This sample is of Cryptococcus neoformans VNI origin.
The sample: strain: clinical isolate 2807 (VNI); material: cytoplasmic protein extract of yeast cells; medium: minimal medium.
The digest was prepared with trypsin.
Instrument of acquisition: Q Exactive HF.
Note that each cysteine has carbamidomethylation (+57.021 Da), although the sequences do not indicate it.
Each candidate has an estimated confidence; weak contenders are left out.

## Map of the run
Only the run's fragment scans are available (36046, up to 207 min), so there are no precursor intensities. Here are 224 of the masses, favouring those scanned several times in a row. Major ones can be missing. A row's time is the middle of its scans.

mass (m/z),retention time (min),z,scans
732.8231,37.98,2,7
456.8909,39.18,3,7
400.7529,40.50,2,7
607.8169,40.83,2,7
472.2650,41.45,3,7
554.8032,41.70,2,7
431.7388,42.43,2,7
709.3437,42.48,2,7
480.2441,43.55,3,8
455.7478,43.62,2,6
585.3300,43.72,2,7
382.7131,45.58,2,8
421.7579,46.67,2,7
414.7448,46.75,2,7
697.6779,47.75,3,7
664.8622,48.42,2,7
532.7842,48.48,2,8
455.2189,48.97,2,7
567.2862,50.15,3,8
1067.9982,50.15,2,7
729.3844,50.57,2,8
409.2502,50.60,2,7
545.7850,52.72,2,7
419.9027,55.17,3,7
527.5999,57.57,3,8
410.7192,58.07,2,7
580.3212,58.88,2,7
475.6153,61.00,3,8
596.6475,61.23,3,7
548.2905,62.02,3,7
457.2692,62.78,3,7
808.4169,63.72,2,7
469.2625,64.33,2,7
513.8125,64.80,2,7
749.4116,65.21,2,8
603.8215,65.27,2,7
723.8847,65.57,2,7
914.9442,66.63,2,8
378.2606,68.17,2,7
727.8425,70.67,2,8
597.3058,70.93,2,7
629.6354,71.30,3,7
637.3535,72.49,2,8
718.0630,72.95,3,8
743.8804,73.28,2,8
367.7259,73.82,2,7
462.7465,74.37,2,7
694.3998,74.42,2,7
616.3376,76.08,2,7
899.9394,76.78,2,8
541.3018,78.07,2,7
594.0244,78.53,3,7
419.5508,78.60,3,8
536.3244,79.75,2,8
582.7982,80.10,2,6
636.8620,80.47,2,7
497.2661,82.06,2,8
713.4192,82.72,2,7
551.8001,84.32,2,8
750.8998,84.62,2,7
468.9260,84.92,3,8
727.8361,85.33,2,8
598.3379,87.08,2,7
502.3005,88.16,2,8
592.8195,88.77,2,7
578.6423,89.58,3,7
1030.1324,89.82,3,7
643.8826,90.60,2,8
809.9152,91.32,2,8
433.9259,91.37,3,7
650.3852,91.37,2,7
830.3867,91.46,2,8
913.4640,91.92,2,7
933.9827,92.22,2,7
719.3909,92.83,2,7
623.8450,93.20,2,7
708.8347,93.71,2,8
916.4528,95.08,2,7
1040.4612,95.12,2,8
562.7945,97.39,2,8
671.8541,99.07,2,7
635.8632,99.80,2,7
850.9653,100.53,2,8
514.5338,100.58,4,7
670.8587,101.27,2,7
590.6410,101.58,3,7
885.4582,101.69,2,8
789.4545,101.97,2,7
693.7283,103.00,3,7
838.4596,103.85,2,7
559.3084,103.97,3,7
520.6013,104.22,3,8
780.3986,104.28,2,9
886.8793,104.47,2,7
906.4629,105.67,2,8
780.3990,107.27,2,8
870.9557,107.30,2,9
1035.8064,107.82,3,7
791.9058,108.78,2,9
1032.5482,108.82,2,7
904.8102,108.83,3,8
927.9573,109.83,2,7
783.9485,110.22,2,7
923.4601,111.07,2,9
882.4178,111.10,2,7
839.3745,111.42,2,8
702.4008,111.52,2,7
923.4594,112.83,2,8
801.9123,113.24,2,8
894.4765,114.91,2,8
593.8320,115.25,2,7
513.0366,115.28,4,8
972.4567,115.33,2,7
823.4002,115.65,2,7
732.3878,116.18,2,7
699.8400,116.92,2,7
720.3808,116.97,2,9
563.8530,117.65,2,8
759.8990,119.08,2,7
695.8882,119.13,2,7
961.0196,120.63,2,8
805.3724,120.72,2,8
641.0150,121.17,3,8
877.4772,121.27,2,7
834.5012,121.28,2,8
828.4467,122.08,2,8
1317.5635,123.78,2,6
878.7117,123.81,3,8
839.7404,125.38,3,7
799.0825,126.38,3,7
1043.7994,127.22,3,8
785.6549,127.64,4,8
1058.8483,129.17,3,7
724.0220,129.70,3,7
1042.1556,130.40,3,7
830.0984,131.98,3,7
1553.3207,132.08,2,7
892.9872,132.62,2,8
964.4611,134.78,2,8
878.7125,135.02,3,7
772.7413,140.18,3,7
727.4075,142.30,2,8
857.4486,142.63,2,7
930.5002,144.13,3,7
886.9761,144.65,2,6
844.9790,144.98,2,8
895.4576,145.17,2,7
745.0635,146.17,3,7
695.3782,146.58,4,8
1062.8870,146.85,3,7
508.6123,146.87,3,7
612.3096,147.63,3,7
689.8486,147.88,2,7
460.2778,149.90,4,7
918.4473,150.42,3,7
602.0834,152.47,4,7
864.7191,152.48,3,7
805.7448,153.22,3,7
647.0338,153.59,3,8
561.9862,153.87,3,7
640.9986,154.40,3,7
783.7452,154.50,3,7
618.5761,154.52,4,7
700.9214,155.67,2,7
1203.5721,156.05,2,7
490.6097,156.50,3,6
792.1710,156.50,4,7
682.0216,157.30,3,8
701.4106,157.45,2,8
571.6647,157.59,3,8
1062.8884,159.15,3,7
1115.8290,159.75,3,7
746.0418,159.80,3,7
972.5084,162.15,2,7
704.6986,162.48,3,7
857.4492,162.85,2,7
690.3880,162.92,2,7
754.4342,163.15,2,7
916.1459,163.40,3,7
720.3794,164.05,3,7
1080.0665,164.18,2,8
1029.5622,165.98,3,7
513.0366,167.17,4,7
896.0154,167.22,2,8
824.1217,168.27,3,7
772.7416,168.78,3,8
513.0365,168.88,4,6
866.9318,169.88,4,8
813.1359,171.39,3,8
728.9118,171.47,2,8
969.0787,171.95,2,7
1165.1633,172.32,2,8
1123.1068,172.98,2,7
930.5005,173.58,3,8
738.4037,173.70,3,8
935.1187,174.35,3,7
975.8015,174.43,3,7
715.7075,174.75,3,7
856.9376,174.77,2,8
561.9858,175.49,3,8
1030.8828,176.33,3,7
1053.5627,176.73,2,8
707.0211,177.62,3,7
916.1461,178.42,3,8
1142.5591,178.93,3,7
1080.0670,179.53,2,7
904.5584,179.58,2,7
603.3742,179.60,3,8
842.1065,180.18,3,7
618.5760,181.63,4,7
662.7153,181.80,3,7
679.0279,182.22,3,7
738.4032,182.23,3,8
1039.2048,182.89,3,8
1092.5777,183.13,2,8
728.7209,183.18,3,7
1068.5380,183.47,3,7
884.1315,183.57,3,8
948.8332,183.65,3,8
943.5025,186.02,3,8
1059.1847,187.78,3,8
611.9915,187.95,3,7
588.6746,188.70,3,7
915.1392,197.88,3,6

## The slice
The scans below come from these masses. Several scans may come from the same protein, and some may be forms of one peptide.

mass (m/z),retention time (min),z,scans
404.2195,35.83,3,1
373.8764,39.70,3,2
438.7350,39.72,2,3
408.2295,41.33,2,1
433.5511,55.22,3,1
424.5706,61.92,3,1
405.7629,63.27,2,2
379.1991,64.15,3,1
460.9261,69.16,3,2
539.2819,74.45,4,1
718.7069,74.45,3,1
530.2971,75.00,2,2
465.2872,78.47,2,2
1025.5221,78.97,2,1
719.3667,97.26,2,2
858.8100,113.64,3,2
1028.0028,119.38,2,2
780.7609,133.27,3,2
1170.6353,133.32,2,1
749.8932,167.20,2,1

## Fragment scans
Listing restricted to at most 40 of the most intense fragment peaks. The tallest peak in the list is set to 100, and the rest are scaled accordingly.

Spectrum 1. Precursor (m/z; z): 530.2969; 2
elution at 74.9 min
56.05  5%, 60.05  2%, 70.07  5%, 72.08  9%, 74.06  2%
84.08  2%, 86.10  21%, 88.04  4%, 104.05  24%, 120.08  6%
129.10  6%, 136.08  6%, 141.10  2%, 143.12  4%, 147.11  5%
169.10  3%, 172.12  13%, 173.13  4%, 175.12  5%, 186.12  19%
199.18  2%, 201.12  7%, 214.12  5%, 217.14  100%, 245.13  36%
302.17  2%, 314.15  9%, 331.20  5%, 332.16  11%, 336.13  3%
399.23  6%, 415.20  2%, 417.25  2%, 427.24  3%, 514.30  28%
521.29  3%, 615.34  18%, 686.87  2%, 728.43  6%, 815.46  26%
Matches:
1) MLSLTPIER	near certain
Protein: arginine--tRNA ligase (CNAG_03457, J9VQC3)
Assigned peaks: 175.12 y(1)+; 514.30 y(4)+; 615.34 y(5)+; 728.43 y(6)+; 815.46 y(7)+; 245.13 b(2)+; 332.16 b(3)+; 399.23 y(7)-H2O++; 314.15 b(3)-H2O+; 427.24 b(4)-H2O+; 217.14 a(2)+; 521.29 precursor-H2O++; 173.13 int(LS-CO); 201.12 int(LS); 302.17 int(SLT); 60.05 imm S; 70.07 imm P; 74.06 imm T; 86.10 imm L/I; 104.05 imm M

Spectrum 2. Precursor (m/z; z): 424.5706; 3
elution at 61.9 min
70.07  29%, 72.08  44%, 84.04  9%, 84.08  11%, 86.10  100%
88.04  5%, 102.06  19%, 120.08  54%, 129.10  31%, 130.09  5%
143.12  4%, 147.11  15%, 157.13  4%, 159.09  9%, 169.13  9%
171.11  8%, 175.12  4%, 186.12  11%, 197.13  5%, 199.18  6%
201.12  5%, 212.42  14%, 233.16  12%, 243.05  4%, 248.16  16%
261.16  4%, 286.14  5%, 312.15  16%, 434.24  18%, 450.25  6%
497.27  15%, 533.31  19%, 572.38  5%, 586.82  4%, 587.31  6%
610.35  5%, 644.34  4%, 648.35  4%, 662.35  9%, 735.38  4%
Matches:
1) GKPVDLEVWTK	near certain
Protein: arginine--tRNA ligase (CNAG_03457, J9VQC3)
Assigned peaks: 147.11 y(1)+; 248.16 y(2)+; 434.24 y(3)+; 533.31 y(4)+; 662.35 y(5)+; 186.12 b(2)+; 497.27 b(5)+; 610.35 b(6)+; 129.10 y(1)-H2O+; 130.09 y(1)-NH3+; 644.34 y(5)-H2O+; 169.13 int(PV-CO); 197.13 int(PV); 312.15 int(PVD); 70.07 imm P; 72.08 imm V; 84.04 imm E-H2O; 84.08 imm K-NH3; 86.10 imm L/I; 88.04 imm D; 102.06 imm E; 159.09 imm W

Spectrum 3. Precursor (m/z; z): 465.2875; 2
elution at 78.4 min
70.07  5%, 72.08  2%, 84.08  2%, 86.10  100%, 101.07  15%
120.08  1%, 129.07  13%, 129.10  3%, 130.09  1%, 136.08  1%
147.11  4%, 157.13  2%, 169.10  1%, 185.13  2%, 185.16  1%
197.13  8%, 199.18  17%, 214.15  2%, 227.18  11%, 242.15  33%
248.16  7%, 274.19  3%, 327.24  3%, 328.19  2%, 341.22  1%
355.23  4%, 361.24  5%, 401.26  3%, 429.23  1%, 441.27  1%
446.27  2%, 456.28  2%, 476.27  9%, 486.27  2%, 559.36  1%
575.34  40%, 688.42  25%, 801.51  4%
Matches:
1) GALLVDLTK	near certain
Protein: arginine--tRNA ligase (CNAG_03457, J9VQC3)
Assigned peaks: 147.11 y(1)+; 248.16 y(2)+; 361.24 y(3)+; 476.27 y(4)+; 575.34 y(5)+; 688.42 y(6)+; 801.51 y(7)+; 401.26 y(7)++; 129.07 b(2)+; 242.15 b(3)+; 355.23 b(4)+; 129.10 y(1)-H2O+; 130.09 y(1)-NH3+; 101.07 a(2)+; 214.15 a(3)+; 327.24 a(4)+; 456.28 precursor-H2O++; 157.13 int(AL-CO); 185.13 int(AL); 199.18 int(LL-CO); 227.18 int(LL); 328.19 int(LVD); 429.23 int(VDLT); 441.27 int(LLVD); 72.08 imm V; 84.08 imm K-NH3; 86.10 imm L/I

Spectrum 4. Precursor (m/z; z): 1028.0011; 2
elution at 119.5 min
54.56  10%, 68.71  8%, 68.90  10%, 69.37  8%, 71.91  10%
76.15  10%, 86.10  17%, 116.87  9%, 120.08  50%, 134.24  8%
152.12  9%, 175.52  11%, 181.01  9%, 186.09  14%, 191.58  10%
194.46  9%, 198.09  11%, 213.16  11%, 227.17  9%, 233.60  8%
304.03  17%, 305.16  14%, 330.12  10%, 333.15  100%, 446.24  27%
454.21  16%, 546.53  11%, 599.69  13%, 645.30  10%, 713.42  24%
Matches:
1) NAFLQSEPSQLVTWCFK	very likely
Protein: arginine--tRNA ligase (CNAG_03457, J9VQC3)
Assigned peaks: 454.21 y(3)+; 186.09 b(2)+; 333.15 b(3)+; 446.24 b(4)+; 305.16 a(3)+; 213.16 int(LV); 86.10 imm L/I; 120.08 imm F

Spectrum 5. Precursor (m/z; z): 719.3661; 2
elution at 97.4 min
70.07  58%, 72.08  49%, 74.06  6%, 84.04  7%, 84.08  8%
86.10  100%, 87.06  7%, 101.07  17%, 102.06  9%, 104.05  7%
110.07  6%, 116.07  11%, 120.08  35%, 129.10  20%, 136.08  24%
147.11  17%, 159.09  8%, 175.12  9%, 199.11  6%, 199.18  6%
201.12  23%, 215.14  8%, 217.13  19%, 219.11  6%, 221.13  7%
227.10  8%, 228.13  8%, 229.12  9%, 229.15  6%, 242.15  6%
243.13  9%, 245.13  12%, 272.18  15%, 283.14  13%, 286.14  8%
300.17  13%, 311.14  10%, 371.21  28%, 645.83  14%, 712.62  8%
Matches: unidentified

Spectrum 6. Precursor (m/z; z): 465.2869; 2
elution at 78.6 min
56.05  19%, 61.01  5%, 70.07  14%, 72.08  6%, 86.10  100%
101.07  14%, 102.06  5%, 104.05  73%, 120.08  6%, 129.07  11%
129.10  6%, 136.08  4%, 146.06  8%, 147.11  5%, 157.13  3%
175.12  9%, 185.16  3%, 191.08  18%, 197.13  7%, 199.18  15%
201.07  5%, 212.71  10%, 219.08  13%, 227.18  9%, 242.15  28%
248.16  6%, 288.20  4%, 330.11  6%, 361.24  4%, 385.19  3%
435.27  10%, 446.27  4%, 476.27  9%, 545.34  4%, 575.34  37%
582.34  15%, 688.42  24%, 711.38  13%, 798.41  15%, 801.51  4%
Same precursor as scan 3 and at about the same time. Recurring here: that scan's b(3)+, y(1)+, y(2)+, y(3)+, y(4)+, y(5)+, y(6)+ and y(7)+.
Matches:
1) GALLVDLTK	near certain
Protein: arginine--tRNA ligase (CNAG_03457, J9VQC3)
Assigned peaks: 147.11 y(1)+; 248.16 y(2)+; 361.24 y(3)+; 476.27 y(4)+; 575.34 y(5)+; 688.42 y(6)+; 801.51 y(7)+; 129.07 b(2)+; 242.15 b(3)+; 129.10 y(1)-H2O+; 101.07 a(2)+; 199.18 int(LL-CO); 227.18 int(LL); 72.08 imm V; 86.10 imm L/I
Probable co-eluting peptide: MSEFFLR, charge 2, m/z 465.23; its peaks: 175.12 y(1)+; 219.08 b(2)+; 288.20 y(2)+; 435.27 y(3)+; 582.34 y(4)+; 711.38 y(5)+; 798.41 y(6)+

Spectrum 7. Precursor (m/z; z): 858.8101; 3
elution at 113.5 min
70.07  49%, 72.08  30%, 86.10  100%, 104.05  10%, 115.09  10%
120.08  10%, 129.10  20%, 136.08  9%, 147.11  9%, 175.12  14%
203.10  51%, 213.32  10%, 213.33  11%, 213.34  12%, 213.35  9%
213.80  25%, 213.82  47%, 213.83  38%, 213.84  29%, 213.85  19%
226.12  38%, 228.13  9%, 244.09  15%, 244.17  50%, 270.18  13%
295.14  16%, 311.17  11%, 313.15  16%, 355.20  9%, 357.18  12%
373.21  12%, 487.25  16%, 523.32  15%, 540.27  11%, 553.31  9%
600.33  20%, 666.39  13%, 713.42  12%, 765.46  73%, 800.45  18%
Matches:
1) KNPNVLVPQSINEIDLSILNEPK	very likely
Protein: arginine--tRNA ligase (CNAG_03457, J9VQC3)
Assigned peaks: 147.11 y(1)+; 244.17 y(2)+; 373.21 y(3)+; 487.25 y(4)+; 600.33 y(5)+; 713.42 y(6)+; 800.45 y(7)+; 553.31 b(5)+; 666.39 b(6)+; 765.46 b(7)+; 129.10 y(1)-H2O+; 355.20 y(3)-H2O+; 226.12 b(2)-NH3+; 228.13 int(IN); 244.09 int(NE); 295.14 int(PQS-H2O); 311.17 int(PNV); 313.15 int(PQS); 357.18 int(INE); 523.32 int(PNVLV); 540.27 int(PQSIN); 70.07 imm P; 72.08 imm V; 86.10 imm L/I

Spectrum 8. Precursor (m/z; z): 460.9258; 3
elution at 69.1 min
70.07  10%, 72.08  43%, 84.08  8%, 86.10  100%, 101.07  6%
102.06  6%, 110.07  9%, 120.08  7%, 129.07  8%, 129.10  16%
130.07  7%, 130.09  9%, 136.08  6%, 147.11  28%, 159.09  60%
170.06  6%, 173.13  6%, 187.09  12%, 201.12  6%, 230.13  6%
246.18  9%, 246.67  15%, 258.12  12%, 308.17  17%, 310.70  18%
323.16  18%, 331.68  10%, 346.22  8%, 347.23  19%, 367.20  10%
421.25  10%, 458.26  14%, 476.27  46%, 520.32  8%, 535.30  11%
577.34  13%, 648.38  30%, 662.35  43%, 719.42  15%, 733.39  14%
Matches:
1) LGHLVGAAWETVK	near certain
Protein: arginine--tRNA ligase (CNAG_03457, J9VQC3)
Assigned peaks: 147.11 y(1)+; 246.18 y(2)+; 347.23 y(3)+; 476.27 y(4)+; 662.35 y(5)+; 331.68 y(5)++; 733.39 y(6)+; 367.20 y(6)++; 308.17 b(3)+; 421.25 b(4)+; 520.32 b(5)+; 577.34 b(6)+; 648.38 b(7)+; 719.42 b(8)+; 129.10 y(1)-H2O+; 130.09 y(1)-NH3+; 458.26 y(4)-H2O+; 230.13 y(4)-NH3++; 323.16 y(5)-NH3++; 101.07 int(GA-CO); 129.07 int(GA); 173.13 int(TV-CO); 201.12 int(TV); 258.12 int(AW); 72.08 imm V; 84.08 imm K-NH3; 86.10 imm L/I; 102.06 imm E; 110.07 imm H; 159.09 imm W

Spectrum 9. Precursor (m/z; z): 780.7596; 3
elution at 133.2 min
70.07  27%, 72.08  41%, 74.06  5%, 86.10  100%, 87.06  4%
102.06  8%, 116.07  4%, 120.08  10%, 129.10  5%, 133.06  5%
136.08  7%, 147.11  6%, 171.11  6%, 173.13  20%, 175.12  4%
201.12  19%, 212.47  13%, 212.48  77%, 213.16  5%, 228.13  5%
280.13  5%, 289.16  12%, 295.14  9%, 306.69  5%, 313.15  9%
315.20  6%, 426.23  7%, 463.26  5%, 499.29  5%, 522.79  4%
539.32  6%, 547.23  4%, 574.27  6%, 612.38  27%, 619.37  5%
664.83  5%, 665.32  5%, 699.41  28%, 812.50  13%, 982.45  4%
Matches:
1) SLPANYQSLEPTNLLSPLIGGR	very likely
Protein: Allantoicase (CNAG_01108, J9VLB6)
Assigned peaks: 175.12 y(1)+; 289.16 y(3)+; 612.38 y(6)+; 306.69 y(6)++; 699.41 y(7)+; 812.50 y(8)+; 619.37 y(12)++; 201.12 b(2)+; 173.13 a(2)+; 171.11 int(IG); 228.13 int(NL); 295.14 int(PTN-H2O); 313.15 int(PTN); 426.23 int(PTNL); 539.32 int(PTNLL); 574.27 int(PANYQ); 70.07 imm P; 74.06 imm T; 86.10 imm L/I; 87.06 imm N; 102.06 imm E; 136.08 imm Y

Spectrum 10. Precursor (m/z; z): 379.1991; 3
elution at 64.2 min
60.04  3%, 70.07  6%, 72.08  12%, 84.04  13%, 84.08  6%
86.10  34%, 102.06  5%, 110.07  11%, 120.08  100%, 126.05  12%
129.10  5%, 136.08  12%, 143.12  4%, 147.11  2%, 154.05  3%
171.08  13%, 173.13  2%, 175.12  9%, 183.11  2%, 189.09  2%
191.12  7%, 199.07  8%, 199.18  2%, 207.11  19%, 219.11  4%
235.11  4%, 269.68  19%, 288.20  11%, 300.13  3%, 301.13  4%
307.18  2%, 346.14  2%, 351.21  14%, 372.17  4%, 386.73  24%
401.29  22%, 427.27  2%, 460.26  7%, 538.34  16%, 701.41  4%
Matches:
1) ESFAYHLLR	very likely
Protein: arginine--tRNA ligase (CNAG_03457, J9VQC3)
Assigned peaks: 175.12 y(1)+; 288.20 y(2)+; 401.29 y(3)+; 538.34 y(4)+; 269.68 y(4)++; 701.41 y(5)+; 351.21 y(5)++; 386.73 y(6)++; 460.26 y(7)++; 307.18 y(7)+++; 199.07 b(2)-H2O+; 346.14 b(3)-H2O+; 102.06 a(1)+; 189.09 a(2)+; 191.12 int(FA-CO); 207.11 int(SF-CO); 219.11 int(FA); 235.11 int(SF); 301.13 int(YH); 372.17 int(AYH); 60.04 imm S; 84.04 imm E-H2O; 86.10 imm L/I; 110.07 imm H; 120.08 imm F; 136.08 imm Y

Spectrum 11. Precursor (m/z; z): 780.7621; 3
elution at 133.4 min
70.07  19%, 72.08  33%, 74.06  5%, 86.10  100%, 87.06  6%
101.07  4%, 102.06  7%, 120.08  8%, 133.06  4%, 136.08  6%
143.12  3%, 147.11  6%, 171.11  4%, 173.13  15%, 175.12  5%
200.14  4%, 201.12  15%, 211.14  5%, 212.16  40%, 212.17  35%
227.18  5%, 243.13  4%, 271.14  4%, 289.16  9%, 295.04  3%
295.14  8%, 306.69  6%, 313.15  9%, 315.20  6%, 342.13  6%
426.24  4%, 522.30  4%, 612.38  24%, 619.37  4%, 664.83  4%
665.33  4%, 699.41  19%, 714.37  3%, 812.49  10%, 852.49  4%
Same precursor as scan 9 and at about the same time. Recurring here: scan 9's b(2)+, y(1)+, y(3)+, y(6)+, y(6)++, y(7)+, y(8)+ and y(12)++.
Matches:
1) SLPANYQSLEPTNLLSPLIGGR	very likely
Protein: Allantoicase (CNAG_01108, J9VLB6)
Assigned peaks: 175.12 y(1)+; 289.16 y(3)+; 612.38 y(6)+; 306.69 y(6)++; 699.41 y(7)+; 812.49 y(8)+; 619.37 y(12)++; 201.12 b(2)+; 173.13 a(2)+; 143.12 int(IG-CO); 171.11 int(IG); 211.14 int(LP); 227.18 int(LL); 243.13 int(LE); 295.14 int(PTN-H2O); 313.15 int(PTN); 426.24 int(PTNL); 70.07 imm P; 74.06 imm T; 86.10 imm L/I; 87.06 imm N; 101.07 imm Q; 102.06 imm E; 136.08 imm Y

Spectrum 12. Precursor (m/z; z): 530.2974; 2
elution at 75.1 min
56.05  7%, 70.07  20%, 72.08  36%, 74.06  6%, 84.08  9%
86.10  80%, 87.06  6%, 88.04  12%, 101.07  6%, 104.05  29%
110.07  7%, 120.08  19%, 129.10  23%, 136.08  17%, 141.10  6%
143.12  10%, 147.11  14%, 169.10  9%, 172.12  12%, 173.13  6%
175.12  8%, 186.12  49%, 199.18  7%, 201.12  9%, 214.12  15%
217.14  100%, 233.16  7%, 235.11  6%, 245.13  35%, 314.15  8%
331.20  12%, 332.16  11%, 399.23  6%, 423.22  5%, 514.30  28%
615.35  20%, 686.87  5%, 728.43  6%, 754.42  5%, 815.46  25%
The same precursor as scan 1 and at about the same time. Recurring here: scan 1's b(2)+, b(3)+, y(1)+, y(4)+, y(5)+, y(6)+ and y(7)+.
Matches:
1) MLSLTPIER	near certain
Protein: arginine--tRNA ligase (CNAG_03457, J9VQC3)
Assigned peaks: 175.12 y(1)+; 514.30 y(4)+; 615.35 y(5)+; 728.43 y(6)+; 815.46 y(7)+; 245.13 b(2)+; 332.16 b(3)+; 399.23 y(7)-H2O++; 314.15 b(3)-H2O+; 217.14 a(2)+; 173.13 int(LS-CO); 201.12 int(LS); 70.07 imm P; 74.06 imm T; 86.10 imm L/I; 104.05 imm M

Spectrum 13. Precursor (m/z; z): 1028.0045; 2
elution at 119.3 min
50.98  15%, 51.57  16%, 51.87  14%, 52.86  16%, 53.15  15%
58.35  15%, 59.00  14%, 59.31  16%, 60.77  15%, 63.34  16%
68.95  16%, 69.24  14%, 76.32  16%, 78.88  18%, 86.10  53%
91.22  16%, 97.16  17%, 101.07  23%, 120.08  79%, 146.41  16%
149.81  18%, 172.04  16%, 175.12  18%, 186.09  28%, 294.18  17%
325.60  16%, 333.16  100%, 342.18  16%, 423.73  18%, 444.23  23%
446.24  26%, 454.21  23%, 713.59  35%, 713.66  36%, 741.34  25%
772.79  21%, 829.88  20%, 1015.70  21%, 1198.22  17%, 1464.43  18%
Same precursor as scan 4 and at about the same time. The peaks in common include scan 4's b(2)+, b(3)+, b(4)+ and y(3)+.
Matches:
1) NAFLQSEPSQLVTWCFK	very likely
Protein: arginine--tRNA ligase (CNAG_03457, J9VQC3)
Assigned peaks: 294.18 y(2)+; 454.21 y(3)+; 741.34 y(5)+; 186.09 b(2)+; 333.16 b(3)+; 446.24 b(4)+; 86.10 imm L/I; 101.07 imm Q; 120.08 imm F

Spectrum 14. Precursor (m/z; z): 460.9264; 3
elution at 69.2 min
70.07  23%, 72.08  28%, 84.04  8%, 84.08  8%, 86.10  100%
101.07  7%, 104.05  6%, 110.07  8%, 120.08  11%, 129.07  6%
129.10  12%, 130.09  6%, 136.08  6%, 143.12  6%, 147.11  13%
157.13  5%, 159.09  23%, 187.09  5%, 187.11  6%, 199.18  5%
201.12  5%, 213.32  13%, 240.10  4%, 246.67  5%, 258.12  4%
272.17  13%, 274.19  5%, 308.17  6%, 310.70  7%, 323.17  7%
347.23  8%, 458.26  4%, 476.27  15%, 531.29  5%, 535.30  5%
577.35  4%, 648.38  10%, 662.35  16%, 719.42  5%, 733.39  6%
The same precursor as scan 8 and at about the same time. Recurring here: scan 8's b(6)+, b(7)+, b(8)+, y(1)+, y(3)+, y(4)+, y(5)+ and y(6)+.
Matches:
1) LGHLVGAAWETVK	near certain
Protein: arginine--tRNA ligase (CNAG_03457, J9VQC3)
Assigned peaks: 147.11 y(1)+; 347.23 y(3)+; 476.27 y(4)+; 662.35 y(5)+; 733.39 y(6)+; 308.17 b(3)+; 577.35 b(6)+; 648.38 b(7)+; 719.42 b(8)+; 129.10 y(1)-H2O+; 130.09 y(1)-NH3+; 458.26 y(4)-H2O+; 323.17 y(5)-NH3++; 143.12 a(2)+; 101.07 int(GA-CO); 129.07 int(GA); 201.12 int(TV); 258.12 int(AW); 72.08 imm V; 84.04 imm E-H2O; 84.08 imm K-NH3; 86.10 imm L/I; 110.07 imm H; 159.09 imm W

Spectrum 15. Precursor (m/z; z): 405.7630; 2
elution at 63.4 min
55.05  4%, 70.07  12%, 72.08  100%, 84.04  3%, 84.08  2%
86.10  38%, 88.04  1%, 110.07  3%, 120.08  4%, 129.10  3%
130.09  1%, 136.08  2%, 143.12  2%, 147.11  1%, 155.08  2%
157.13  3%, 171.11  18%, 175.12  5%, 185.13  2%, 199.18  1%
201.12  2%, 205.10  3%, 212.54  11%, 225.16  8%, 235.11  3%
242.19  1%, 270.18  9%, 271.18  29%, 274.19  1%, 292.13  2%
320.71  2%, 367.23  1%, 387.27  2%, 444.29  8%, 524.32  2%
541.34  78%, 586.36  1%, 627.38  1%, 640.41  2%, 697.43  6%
Matches:
1) LGVPGIVR	near certain
Protein: Allantoicase (CNAG_01108, J9VLB6)
Assigned peaks: 175.12 y(1)+; 274.19 y(2)+; 387.27 y(3)+; 444.29 y(4)+; 541.34 y(5)+; 271.18 y(5)++; 640.41 y(6)+; 320.71 y(6)++; 697.43 y(7)+; 171.11 b(2)+; 270.18 b(3)+; 367.23 b(4)+; 524.32 y(5)-NH3+; 143.12 a(2)+; 242.19 a(3)+; 155.08 int(PG); 70.07 imm P; 72.08 imm V; 86.10 imm L/I

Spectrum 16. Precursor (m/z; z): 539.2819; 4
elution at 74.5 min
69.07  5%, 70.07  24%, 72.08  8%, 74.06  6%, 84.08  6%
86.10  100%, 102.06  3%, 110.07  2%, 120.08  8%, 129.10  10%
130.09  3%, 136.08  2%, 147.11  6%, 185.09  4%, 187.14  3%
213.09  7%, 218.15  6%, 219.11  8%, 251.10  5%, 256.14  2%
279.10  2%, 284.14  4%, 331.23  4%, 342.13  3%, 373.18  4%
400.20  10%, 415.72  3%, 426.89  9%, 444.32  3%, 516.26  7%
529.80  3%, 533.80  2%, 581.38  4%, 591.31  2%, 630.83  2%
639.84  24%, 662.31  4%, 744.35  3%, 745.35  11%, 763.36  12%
Matches:
1) KFEAGETIPDEENIHLLAK	near certain
Protein: arginine--tRNA ligase (CNAG_03457, J9VQC3)
Assigned peaks: 147.11 y(1)+; 74.06 y(1)++; 218.15 y(2)+; 331.23 y(3)+; 444.32 y(4)+; 581.38 y(5)+; 533.80 y(9)++; 591.31 y(10)++; 639.84 y(11)++; 426.89 y(11)+++; 662.31 b(6)+; 763.36 b(7)+; 129.10 y(1)-H2O+; 130.09 y(1)-NH3+; 630.83 y(11)-H2O++; 745.35 b(7)-H2O+; 373.18 b(7)-H2O++; 185.09 int(PD-CO); 213.09 int(PD); 342.13 int(PDE); 70.07 imm P; 84.08 imm K-NH3; 86.10 imm L/I; 102.06 imm E; 110.07 imm H; 120.08 imm F

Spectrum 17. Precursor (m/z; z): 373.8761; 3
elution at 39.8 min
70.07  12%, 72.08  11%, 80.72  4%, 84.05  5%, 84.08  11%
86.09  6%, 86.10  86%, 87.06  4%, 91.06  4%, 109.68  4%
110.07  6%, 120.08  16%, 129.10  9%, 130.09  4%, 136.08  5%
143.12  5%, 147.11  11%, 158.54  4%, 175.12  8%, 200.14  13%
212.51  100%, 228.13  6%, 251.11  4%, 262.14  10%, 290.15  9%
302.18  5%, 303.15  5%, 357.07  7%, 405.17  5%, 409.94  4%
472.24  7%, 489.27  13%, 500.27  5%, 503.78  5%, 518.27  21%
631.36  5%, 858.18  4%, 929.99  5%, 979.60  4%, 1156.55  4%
Matches: no reliable match

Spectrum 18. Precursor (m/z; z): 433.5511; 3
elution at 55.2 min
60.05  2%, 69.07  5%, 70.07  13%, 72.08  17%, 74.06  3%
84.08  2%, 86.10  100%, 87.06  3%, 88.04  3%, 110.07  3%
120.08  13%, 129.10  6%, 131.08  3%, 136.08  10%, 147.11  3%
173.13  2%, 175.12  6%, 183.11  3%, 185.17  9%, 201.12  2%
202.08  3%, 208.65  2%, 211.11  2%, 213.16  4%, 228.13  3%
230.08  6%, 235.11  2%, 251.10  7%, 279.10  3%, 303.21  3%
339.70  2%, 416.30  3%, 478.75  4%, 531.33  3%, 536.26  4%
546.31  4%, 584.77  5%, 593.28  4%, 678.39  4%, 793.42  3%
Matches:
1) INDYDFDIKR	near certain
Protein: arginine--tRNA ligase (CNAG_03457, J9VQC3)
Assigned peaks: 175.12 y(1)+; 303.21 y(2)+; 416.30 y(3)+; 208.65 y(3)++; 531.33 y(4)+; 678.39 y(5)+; 339.70 y(5)++; 793.42 y(6)+; 478.75 y(7)++; 536.26 y(8)++; 593.28 y(9)++; 228.13 b(2)+; 584.77 y(9)-NH3++; 211.11 b(2)-NH3+; 202.08 int(ND-CO); 230.08 int(ND); 251.10 int(DY-CO); 279.10 int(DY); 84.08 imm K-NH3; 86.10 imm L/I; 87.06 imm N; 88.04 imm D; 120.08 imm F; 136.08 imm Y

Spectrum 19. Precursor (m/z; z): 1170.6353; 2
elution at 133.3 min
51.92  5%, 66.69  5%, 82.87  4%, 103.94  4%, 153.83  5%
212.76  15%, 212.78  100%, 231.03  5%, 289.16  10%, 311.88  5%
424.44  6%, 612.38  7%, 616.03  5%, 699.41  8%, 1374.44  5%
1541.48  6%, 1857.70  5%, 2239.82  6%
Same neutral mass as scan 9, in a different charge state and at about the same time. Recurring here: scan 9's y(3)+, y(6)+ and y(7)+.
Matches:
1) SLPANYQSLEPTNLLSPLIGGR	toss-up
Protein: Allantoicase (CNAG_01108, J9VLB6), if the peptide is right
Assigned peaks: 289.16 y(3)+; 612.38 y(6)+; 699.41 y(7)+

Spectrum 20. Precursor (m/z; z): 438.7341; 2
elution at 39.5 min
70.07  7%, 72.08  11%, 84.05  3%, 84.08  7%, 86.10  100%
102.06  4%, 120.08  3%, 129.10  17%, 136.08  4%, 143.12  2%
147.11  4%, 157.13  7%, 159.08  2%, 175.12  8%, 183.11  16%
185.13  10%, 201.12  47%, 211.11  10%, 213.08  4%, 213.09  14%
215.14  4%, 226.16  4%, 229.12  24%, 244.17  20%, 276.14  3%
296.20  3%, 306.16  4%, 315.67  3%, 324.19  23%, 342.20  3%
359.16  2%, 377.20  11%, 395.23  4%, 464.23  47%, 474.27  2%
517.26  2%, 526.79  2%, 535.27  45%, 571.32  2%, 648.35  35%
Matches:
1) EVLASAMR	near certain
Protein: arginine--tRNA ligase (CNAG_03457, J9VQC3)
Assigned peaks: 175.12 y(1)+; 306.16 y(2)+; 377.20 y(3)+; 464.23 y(4)+; 535.27 y(5)+; 648.35 y(6)+; 229.12 b(2)+; 342.20 b(3)+; 517.26 y(5)-H2O+; 315.67 y(6)-H2O++; 211.11 b(2)-H2O+; 324.19 b(3)-H2O+; 395.23 b(4)-H2O+; 102.06 a(1)+; 201.12 a(2)+; 157.13 int(LA-CO); 159.08 int(AS); 185.13 int(LA); 72.08 imm V; 84.05 imm E-H2O; 86.10 imm L/I

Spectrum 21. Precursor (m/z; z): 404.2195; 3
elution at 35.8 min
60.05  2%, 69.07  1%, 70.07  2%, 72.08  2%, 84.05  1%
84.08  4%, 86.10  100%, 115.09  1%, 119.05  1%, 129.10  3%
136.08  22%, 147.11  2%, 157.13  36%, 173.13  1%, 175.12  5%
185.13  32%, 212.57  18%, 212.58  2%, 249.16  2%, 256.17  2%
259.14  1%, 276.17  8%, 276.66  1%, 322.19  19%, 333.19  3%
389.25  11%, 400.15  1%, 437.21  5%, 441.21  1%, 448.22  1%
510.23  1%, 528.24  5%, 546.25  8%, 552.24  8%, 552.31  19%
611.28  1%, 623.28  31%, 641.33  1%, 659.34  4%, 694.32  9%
Matches:
1) KGDGTSIYLTR	near certain
Protein: arginine--tRNA ligase (CNAG_03457, J9VQC3)
Assigned peaks: 175.12 y(1)+; 276.17 y(2)+; 389.25 y(3)+; 552.31 y(4)+; 276.66 y(4)++; 546.25 b(6)+; 659.34 b(7)+; 259.14 y(2)-NH3+; 441.21 b(5)-H2O+; 528.24 b(6)-H2O+; 641.33 b(7)-H2O+; 60.05 imm S; 84.08 imm K-NH3; 86.10 imm L/I; 136.08 imm Y
Probable co-eluting peptide: LAADDFR, charge 2, m/z 404.20; its peaks: 185.13 b(2)+; 256.17 b(3)+; 322.19 y(2)+; 437.21 y(3)+; 552.24 y(4)+; 623.28 y(5)+; 694.32 y(6)+

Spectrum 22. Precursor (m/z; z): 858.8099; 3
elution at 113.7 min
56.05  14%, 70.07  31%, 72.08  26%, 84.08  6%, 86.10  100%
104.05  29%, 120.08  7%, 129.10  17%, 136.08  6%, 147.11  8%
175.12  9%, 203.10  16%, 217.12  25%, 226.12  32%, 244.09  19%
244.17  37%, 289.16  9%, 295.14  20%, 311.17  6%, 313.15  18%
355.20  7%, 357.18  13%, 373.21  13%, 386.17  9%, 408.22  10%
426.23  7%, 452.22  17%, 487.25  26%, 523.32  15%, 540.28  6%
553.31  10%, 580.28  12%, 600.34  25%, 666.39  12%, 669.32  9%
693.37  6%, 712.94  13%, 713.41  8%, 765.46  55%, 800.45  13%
The same precursor as scan 7 and at about the same time. Shared peaks include scan 7's b(7)+, y(1)+, y(2)+, y(3)+, y(4)+, y(5)+, y(6)+ and y(7)+.
Matches:
1) KNPNVLVPQSINEIDLSILNEPK	very likely
Protein: arginine--tRNA ligase (CNAG_03457, J9VQC3)
Assigned peaks: 147.11 y(1)+; 244.17 y(2)+; 373.21 y(3)+; 487.25 y(4)+; 600.34 y(5)+; 713.41 y(6)+; 800.45 y(7)+; 553.31 b(5)+; 666.39 b(6)+; 765.46 b(7)+; 129.10 y(1)-H2O+; 355.20 y(3)-H2O+; 226.12 b(2)-NH3+; 244.09 int(NE); 295.14 int(PQS-H2O); 311.17 int(PNV); 313.15 int(PQS); 357.18 int(INE); 426.23 int(PQSI); 523.32 int(PNVLV); 540.28 int(PQSIN); 669.32 int(PQSINE); 70.07 imm P; 72.08 imm V; 84.08 imm K-NH3; 86.10 imm L/I

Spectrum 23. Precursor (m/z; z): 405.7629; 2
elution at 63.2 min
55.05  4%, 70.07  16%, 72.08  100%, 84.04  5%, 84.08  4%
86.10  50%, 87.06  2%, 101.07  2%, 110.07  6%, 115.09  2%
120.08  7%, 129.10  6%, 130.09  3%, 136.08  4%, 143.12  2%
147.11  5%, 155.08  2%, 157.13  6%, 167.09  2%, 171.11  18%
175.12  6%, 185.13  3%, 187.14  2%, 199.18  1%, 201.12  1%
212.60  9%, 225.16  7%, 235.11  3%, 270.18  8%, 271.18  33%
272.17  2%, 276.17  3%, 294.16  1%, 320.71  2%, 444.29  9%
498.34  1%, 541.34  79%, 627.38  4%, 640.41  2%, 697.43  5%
The same precursor as scan 15 and at about the same time. The peaks in common include scan 15's b(3)+, y(1)+, y(4)+, y(5)+, y(5)++, y(6)+, y(6)++ and y(7)+.
Matches:
1) LGVPGIVR	near certain
Protein: Allantoicase (CNAG_01108, J9VLB6)
Assigned peaks: 175.12 y(1)+; 444.29 y(4)+; 541.34 y(5)+; 271.18 y(5)++; 640.41 y(6)+; 320.71 y(6)++; 697.43 y(7)+; 171.11 b(2)+; 270.18 b(3)+; 143.12 a(2)+; 155.08 int(PG); 70.07 imm P; 72.08 imm V; 86.10 imm L/I

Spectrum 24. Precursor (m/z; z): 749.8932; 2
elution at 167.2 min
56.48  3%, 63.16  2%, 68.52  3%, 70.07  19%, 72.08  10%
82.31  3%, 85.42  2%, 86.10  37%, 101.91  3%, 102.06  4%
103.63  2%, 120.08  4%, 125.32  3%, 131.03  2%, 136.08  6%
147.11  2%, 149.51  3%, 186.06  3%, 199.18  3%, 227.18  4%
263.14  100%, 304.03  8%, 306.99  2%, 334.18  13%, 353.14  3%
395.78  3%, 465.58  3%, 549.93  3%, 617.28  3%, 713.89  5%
Matches: no confident match

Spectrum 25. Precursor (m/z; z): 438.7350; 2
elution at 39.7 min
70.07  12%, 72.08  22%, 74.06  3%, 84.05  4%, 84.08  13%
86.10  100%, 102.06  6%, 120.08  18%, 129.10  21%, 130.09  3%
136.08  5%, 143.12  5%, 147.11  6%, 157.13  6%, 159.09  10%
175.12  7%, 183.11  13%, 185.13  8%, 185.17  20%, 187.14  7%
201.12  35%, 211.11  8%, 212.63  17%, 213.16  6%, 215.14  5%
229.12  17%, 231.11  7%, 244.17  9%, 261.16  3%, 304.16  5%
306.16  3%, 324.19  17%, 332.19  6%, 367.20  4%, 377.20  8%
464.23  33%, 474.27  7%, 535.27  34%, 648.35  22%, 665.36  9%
The same precursor as scan 20 and at about the same time. The peaks in common include that scan's b(2)+, y(1)+, y(2)+, y(3)+, y(4)+, y(5)+ and y(6)+.
Matches:
1) EVLASAMR	near certain
Protein: arginine--tRNA ligase (CNAG_03457, J9VQC3)
Assigned peaks: 175.12 y(1)+; 306.16 y(2)+; 377.20 y(3)+; 464.23 y(4)+; 535.27 y(5)+; 648.35 y(6)+; 229.12 b(2)+; 211.11 b(2)-H2O+; 324.19 b(3)-H2O+; 102.06 a(1)+; 201.12 a(2)+; 157.13 int(LA-CO); 185.13 int(LA); 185.17 int(VL-CO); 213.16 int(VL); 72.08 imm V; 84.05 imm E-H2O; 86.10 imm L/I

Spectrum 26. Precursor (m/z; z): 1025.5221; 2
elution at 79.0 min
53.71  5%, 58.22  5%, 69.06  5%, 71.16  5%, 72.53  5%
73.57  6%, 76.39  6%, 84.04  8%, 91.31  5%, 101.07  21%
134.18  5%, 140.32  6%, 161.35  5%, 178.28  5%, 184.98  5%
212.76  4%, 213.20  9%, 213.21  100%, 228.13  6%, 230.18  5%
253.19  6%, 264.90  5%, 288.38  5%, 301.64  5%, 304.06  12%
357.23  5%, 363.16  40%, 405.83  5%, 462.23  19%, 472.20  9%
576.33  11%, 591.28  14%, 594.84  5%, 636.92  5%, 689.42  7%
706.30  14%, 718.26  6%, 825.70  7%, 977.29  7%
Matches:
1) YAQVEDPEGTSAIIGTTAVK	very likely
Protein: arginine--tRNA ligase (CNAG_03457, J9VQC3)
Assigned peaks: 576.33 y(6)+; 689.42 y(7)+; 363.16 b(3)+; 462.23 b(4)+; 591.28 b(5)+; 706.30 b(6)+; 472.20 int(QVED); 84.04 imm E-H2O; 101.07 imm Q

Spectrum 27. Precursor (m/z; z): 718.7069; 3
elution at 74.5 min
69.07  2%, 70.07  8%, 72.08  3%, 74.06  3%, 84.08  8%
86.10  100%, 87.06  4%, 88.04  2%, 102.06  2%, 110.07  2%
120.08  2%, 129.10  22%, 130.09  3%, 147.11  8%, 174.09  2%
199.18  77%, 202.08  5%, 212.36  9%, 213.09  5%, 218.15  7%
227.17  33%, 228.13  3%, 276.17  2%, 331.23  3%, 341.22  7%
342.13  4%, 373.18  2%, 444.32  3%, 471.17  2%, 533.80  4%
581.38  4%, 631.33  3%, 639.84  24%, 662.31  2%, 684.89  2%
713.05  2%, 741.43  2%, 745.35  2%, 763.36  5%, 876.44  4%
The same neutral mass as scan 16, in a different charge state and at about the same time. Shared peaks include that scan's y(1)+, y(1)++, y(2)+, y(3)+, y(4)+, y(5)+, y(9)++ and y(11)++.
Matches:
1) KFEAGETIPDEENIHLLAK	near certain
Protein: arginine--tRNA ligase (CNAG_03457, J9VQC3)
Assigned peaks: 147.11 y(1)+; 74.06 y(1)++; 218.15 y(2)+; 331.23 y(3)+; 444.32 y(4)+; 581.38 y(5)+; 533.80 y(9)++; 639.84 y(11)++; 276.17 b(2)+; 662.31 b(6)+; 763.36 b(7)+; 876.44 b(8)+; 129.10 y(1)-H2O+; 130.09 y(1)-NH3+; 631.33 y(11)-NH3++; 745.35 b(7)-H2O+; 373.18 b(7)-H2O++; 199.18 int(LL-CO); 213.09 int(PD); 227.17 int(LL); 228.13 int(NI); 342.13 int(PDE); 471.17 int(PDEE); 70.07 imm P; 84.08 imm K-NH3; 86.10 imm L/I; 87.06 imm N; 88.04 imm D; 102.06 imm E; 110.07 imm H; 120.08 imm F

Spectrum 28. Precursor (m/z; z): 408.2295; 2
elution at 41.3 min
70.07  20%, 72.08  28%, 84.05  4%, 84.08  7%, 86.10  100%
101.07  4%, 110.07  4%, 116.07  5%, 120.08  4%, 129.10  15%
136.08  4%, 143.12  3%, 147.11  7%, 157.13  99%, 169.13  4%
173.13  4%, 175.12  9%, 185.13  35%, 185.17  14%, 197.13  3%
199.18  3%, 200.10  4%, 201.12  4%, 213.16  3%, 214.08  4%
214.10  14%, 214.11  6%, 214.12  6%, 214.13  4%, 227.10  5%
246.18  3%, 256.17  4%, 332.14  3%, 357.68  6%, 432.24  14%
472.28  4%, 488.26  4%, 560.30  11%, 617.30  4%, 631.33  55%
Matches:
1) AIAQWAR	very likely
Protein: arginine--tRNA ligase (CNAG_03457, J9VQC3)
Assigned peaks: 175.12 y(1)+; 432.24 y(3)+; 560.30 y(4)+; 631.33 y(5)+; 185.13 b(2)+; 256.17 b(3)+; 157.13 a(2)+; 200.10 int(AQ); 84.05 imm Q-NH3; 86.10 imm L/I; 101.07 imm Q

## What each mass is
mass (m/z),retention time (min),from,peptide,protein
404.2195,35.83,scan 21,KGDGTSIYLTR,arginine--tRNA ligase (J9VQC3)
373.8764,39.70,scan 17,unknown,-
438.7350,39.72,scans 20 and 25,EVLASAMR,arginine--tRNA ligase (J9VQC3)
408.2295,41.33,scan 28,AIAQWAR,arginine--tRNA ligase (J9VQC3)
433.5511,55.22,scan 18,INDYDFDIKR,arginine--tRNA ligase (J9VQC3)
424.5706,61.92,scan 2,GKPVDLEVWTK,arginine--tRNA ligase (J9VQC3)
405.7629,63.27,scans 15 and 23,LGVPGIVR,Allantoicase (J9VLB6)
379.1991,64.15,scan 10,ESFAYHLLR,arginine--tRNA ligase (J9VQC3)
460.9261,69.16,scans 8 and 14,LGHLVGAAWETVK,arginine--tRNA ligase (J9VQC3)
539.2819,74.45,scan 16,KFEAGETIPDEENIHLLAK,arginine--tRNA ligase (J9VQC3)
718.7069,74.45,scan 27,KFEAGETIPDEENIHLLAK,arginine--tRNA ligase (J9VQC3)
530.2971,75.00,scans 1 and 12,MLSLTPIER,arginine--tRNA ligase (J9VQC3)
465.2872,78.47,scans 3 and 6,GALLVDLTK,arginine--tRNA ligase (J9VQC3)
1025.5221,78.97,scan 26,YAQVEDPEGTSAIIGTTAVK,arginine--tRNA ligase (J9VQC3)
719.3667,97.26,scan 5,unknown,-
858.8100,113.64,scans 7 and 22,KNPNVLVPQSINEIDLSILNEPK,arginine--tRNA ligase (J9VQC3)
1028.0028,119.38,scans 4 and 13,NAFLQSEPSQLVTWCFK,arginine--tRNA ligase (J9VQC3)
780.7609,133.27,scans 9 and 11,SLPANYQSLEPTNLLSPLIGGR,Allantoicase (J9VLB6)
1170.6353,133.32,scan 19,SLPANYQSLEPTNLLSPLIGGR (uncertain),"Allantoicase (J9VLB6), if the peptide is right"
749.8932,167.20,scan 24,unknown,-

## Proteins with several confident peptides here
- Scans 1, 2, 3, 4, 6, 7, 8, 10, 12, 13, 14, 16, 18, 20, 21, 22, 25, 26, 27 and 28: 13 peptides of arginine--tRNA ligase (CNAG_03457, J9VQC3). These scans cover residues 76-86, 116-124, 247-265, 278-284, 336-344, 354-364, 454-473, 482-491, 516-538, 555-584 and 605-621 of its 622 residues.
- Scans 9, 11, 15 and 23: 2 peptides of Allantoicase (CNAG_01108, J9VLB6). These scans cover residues 191-212 and 271-278 of its 813 residues. Scan 19 may belong here too.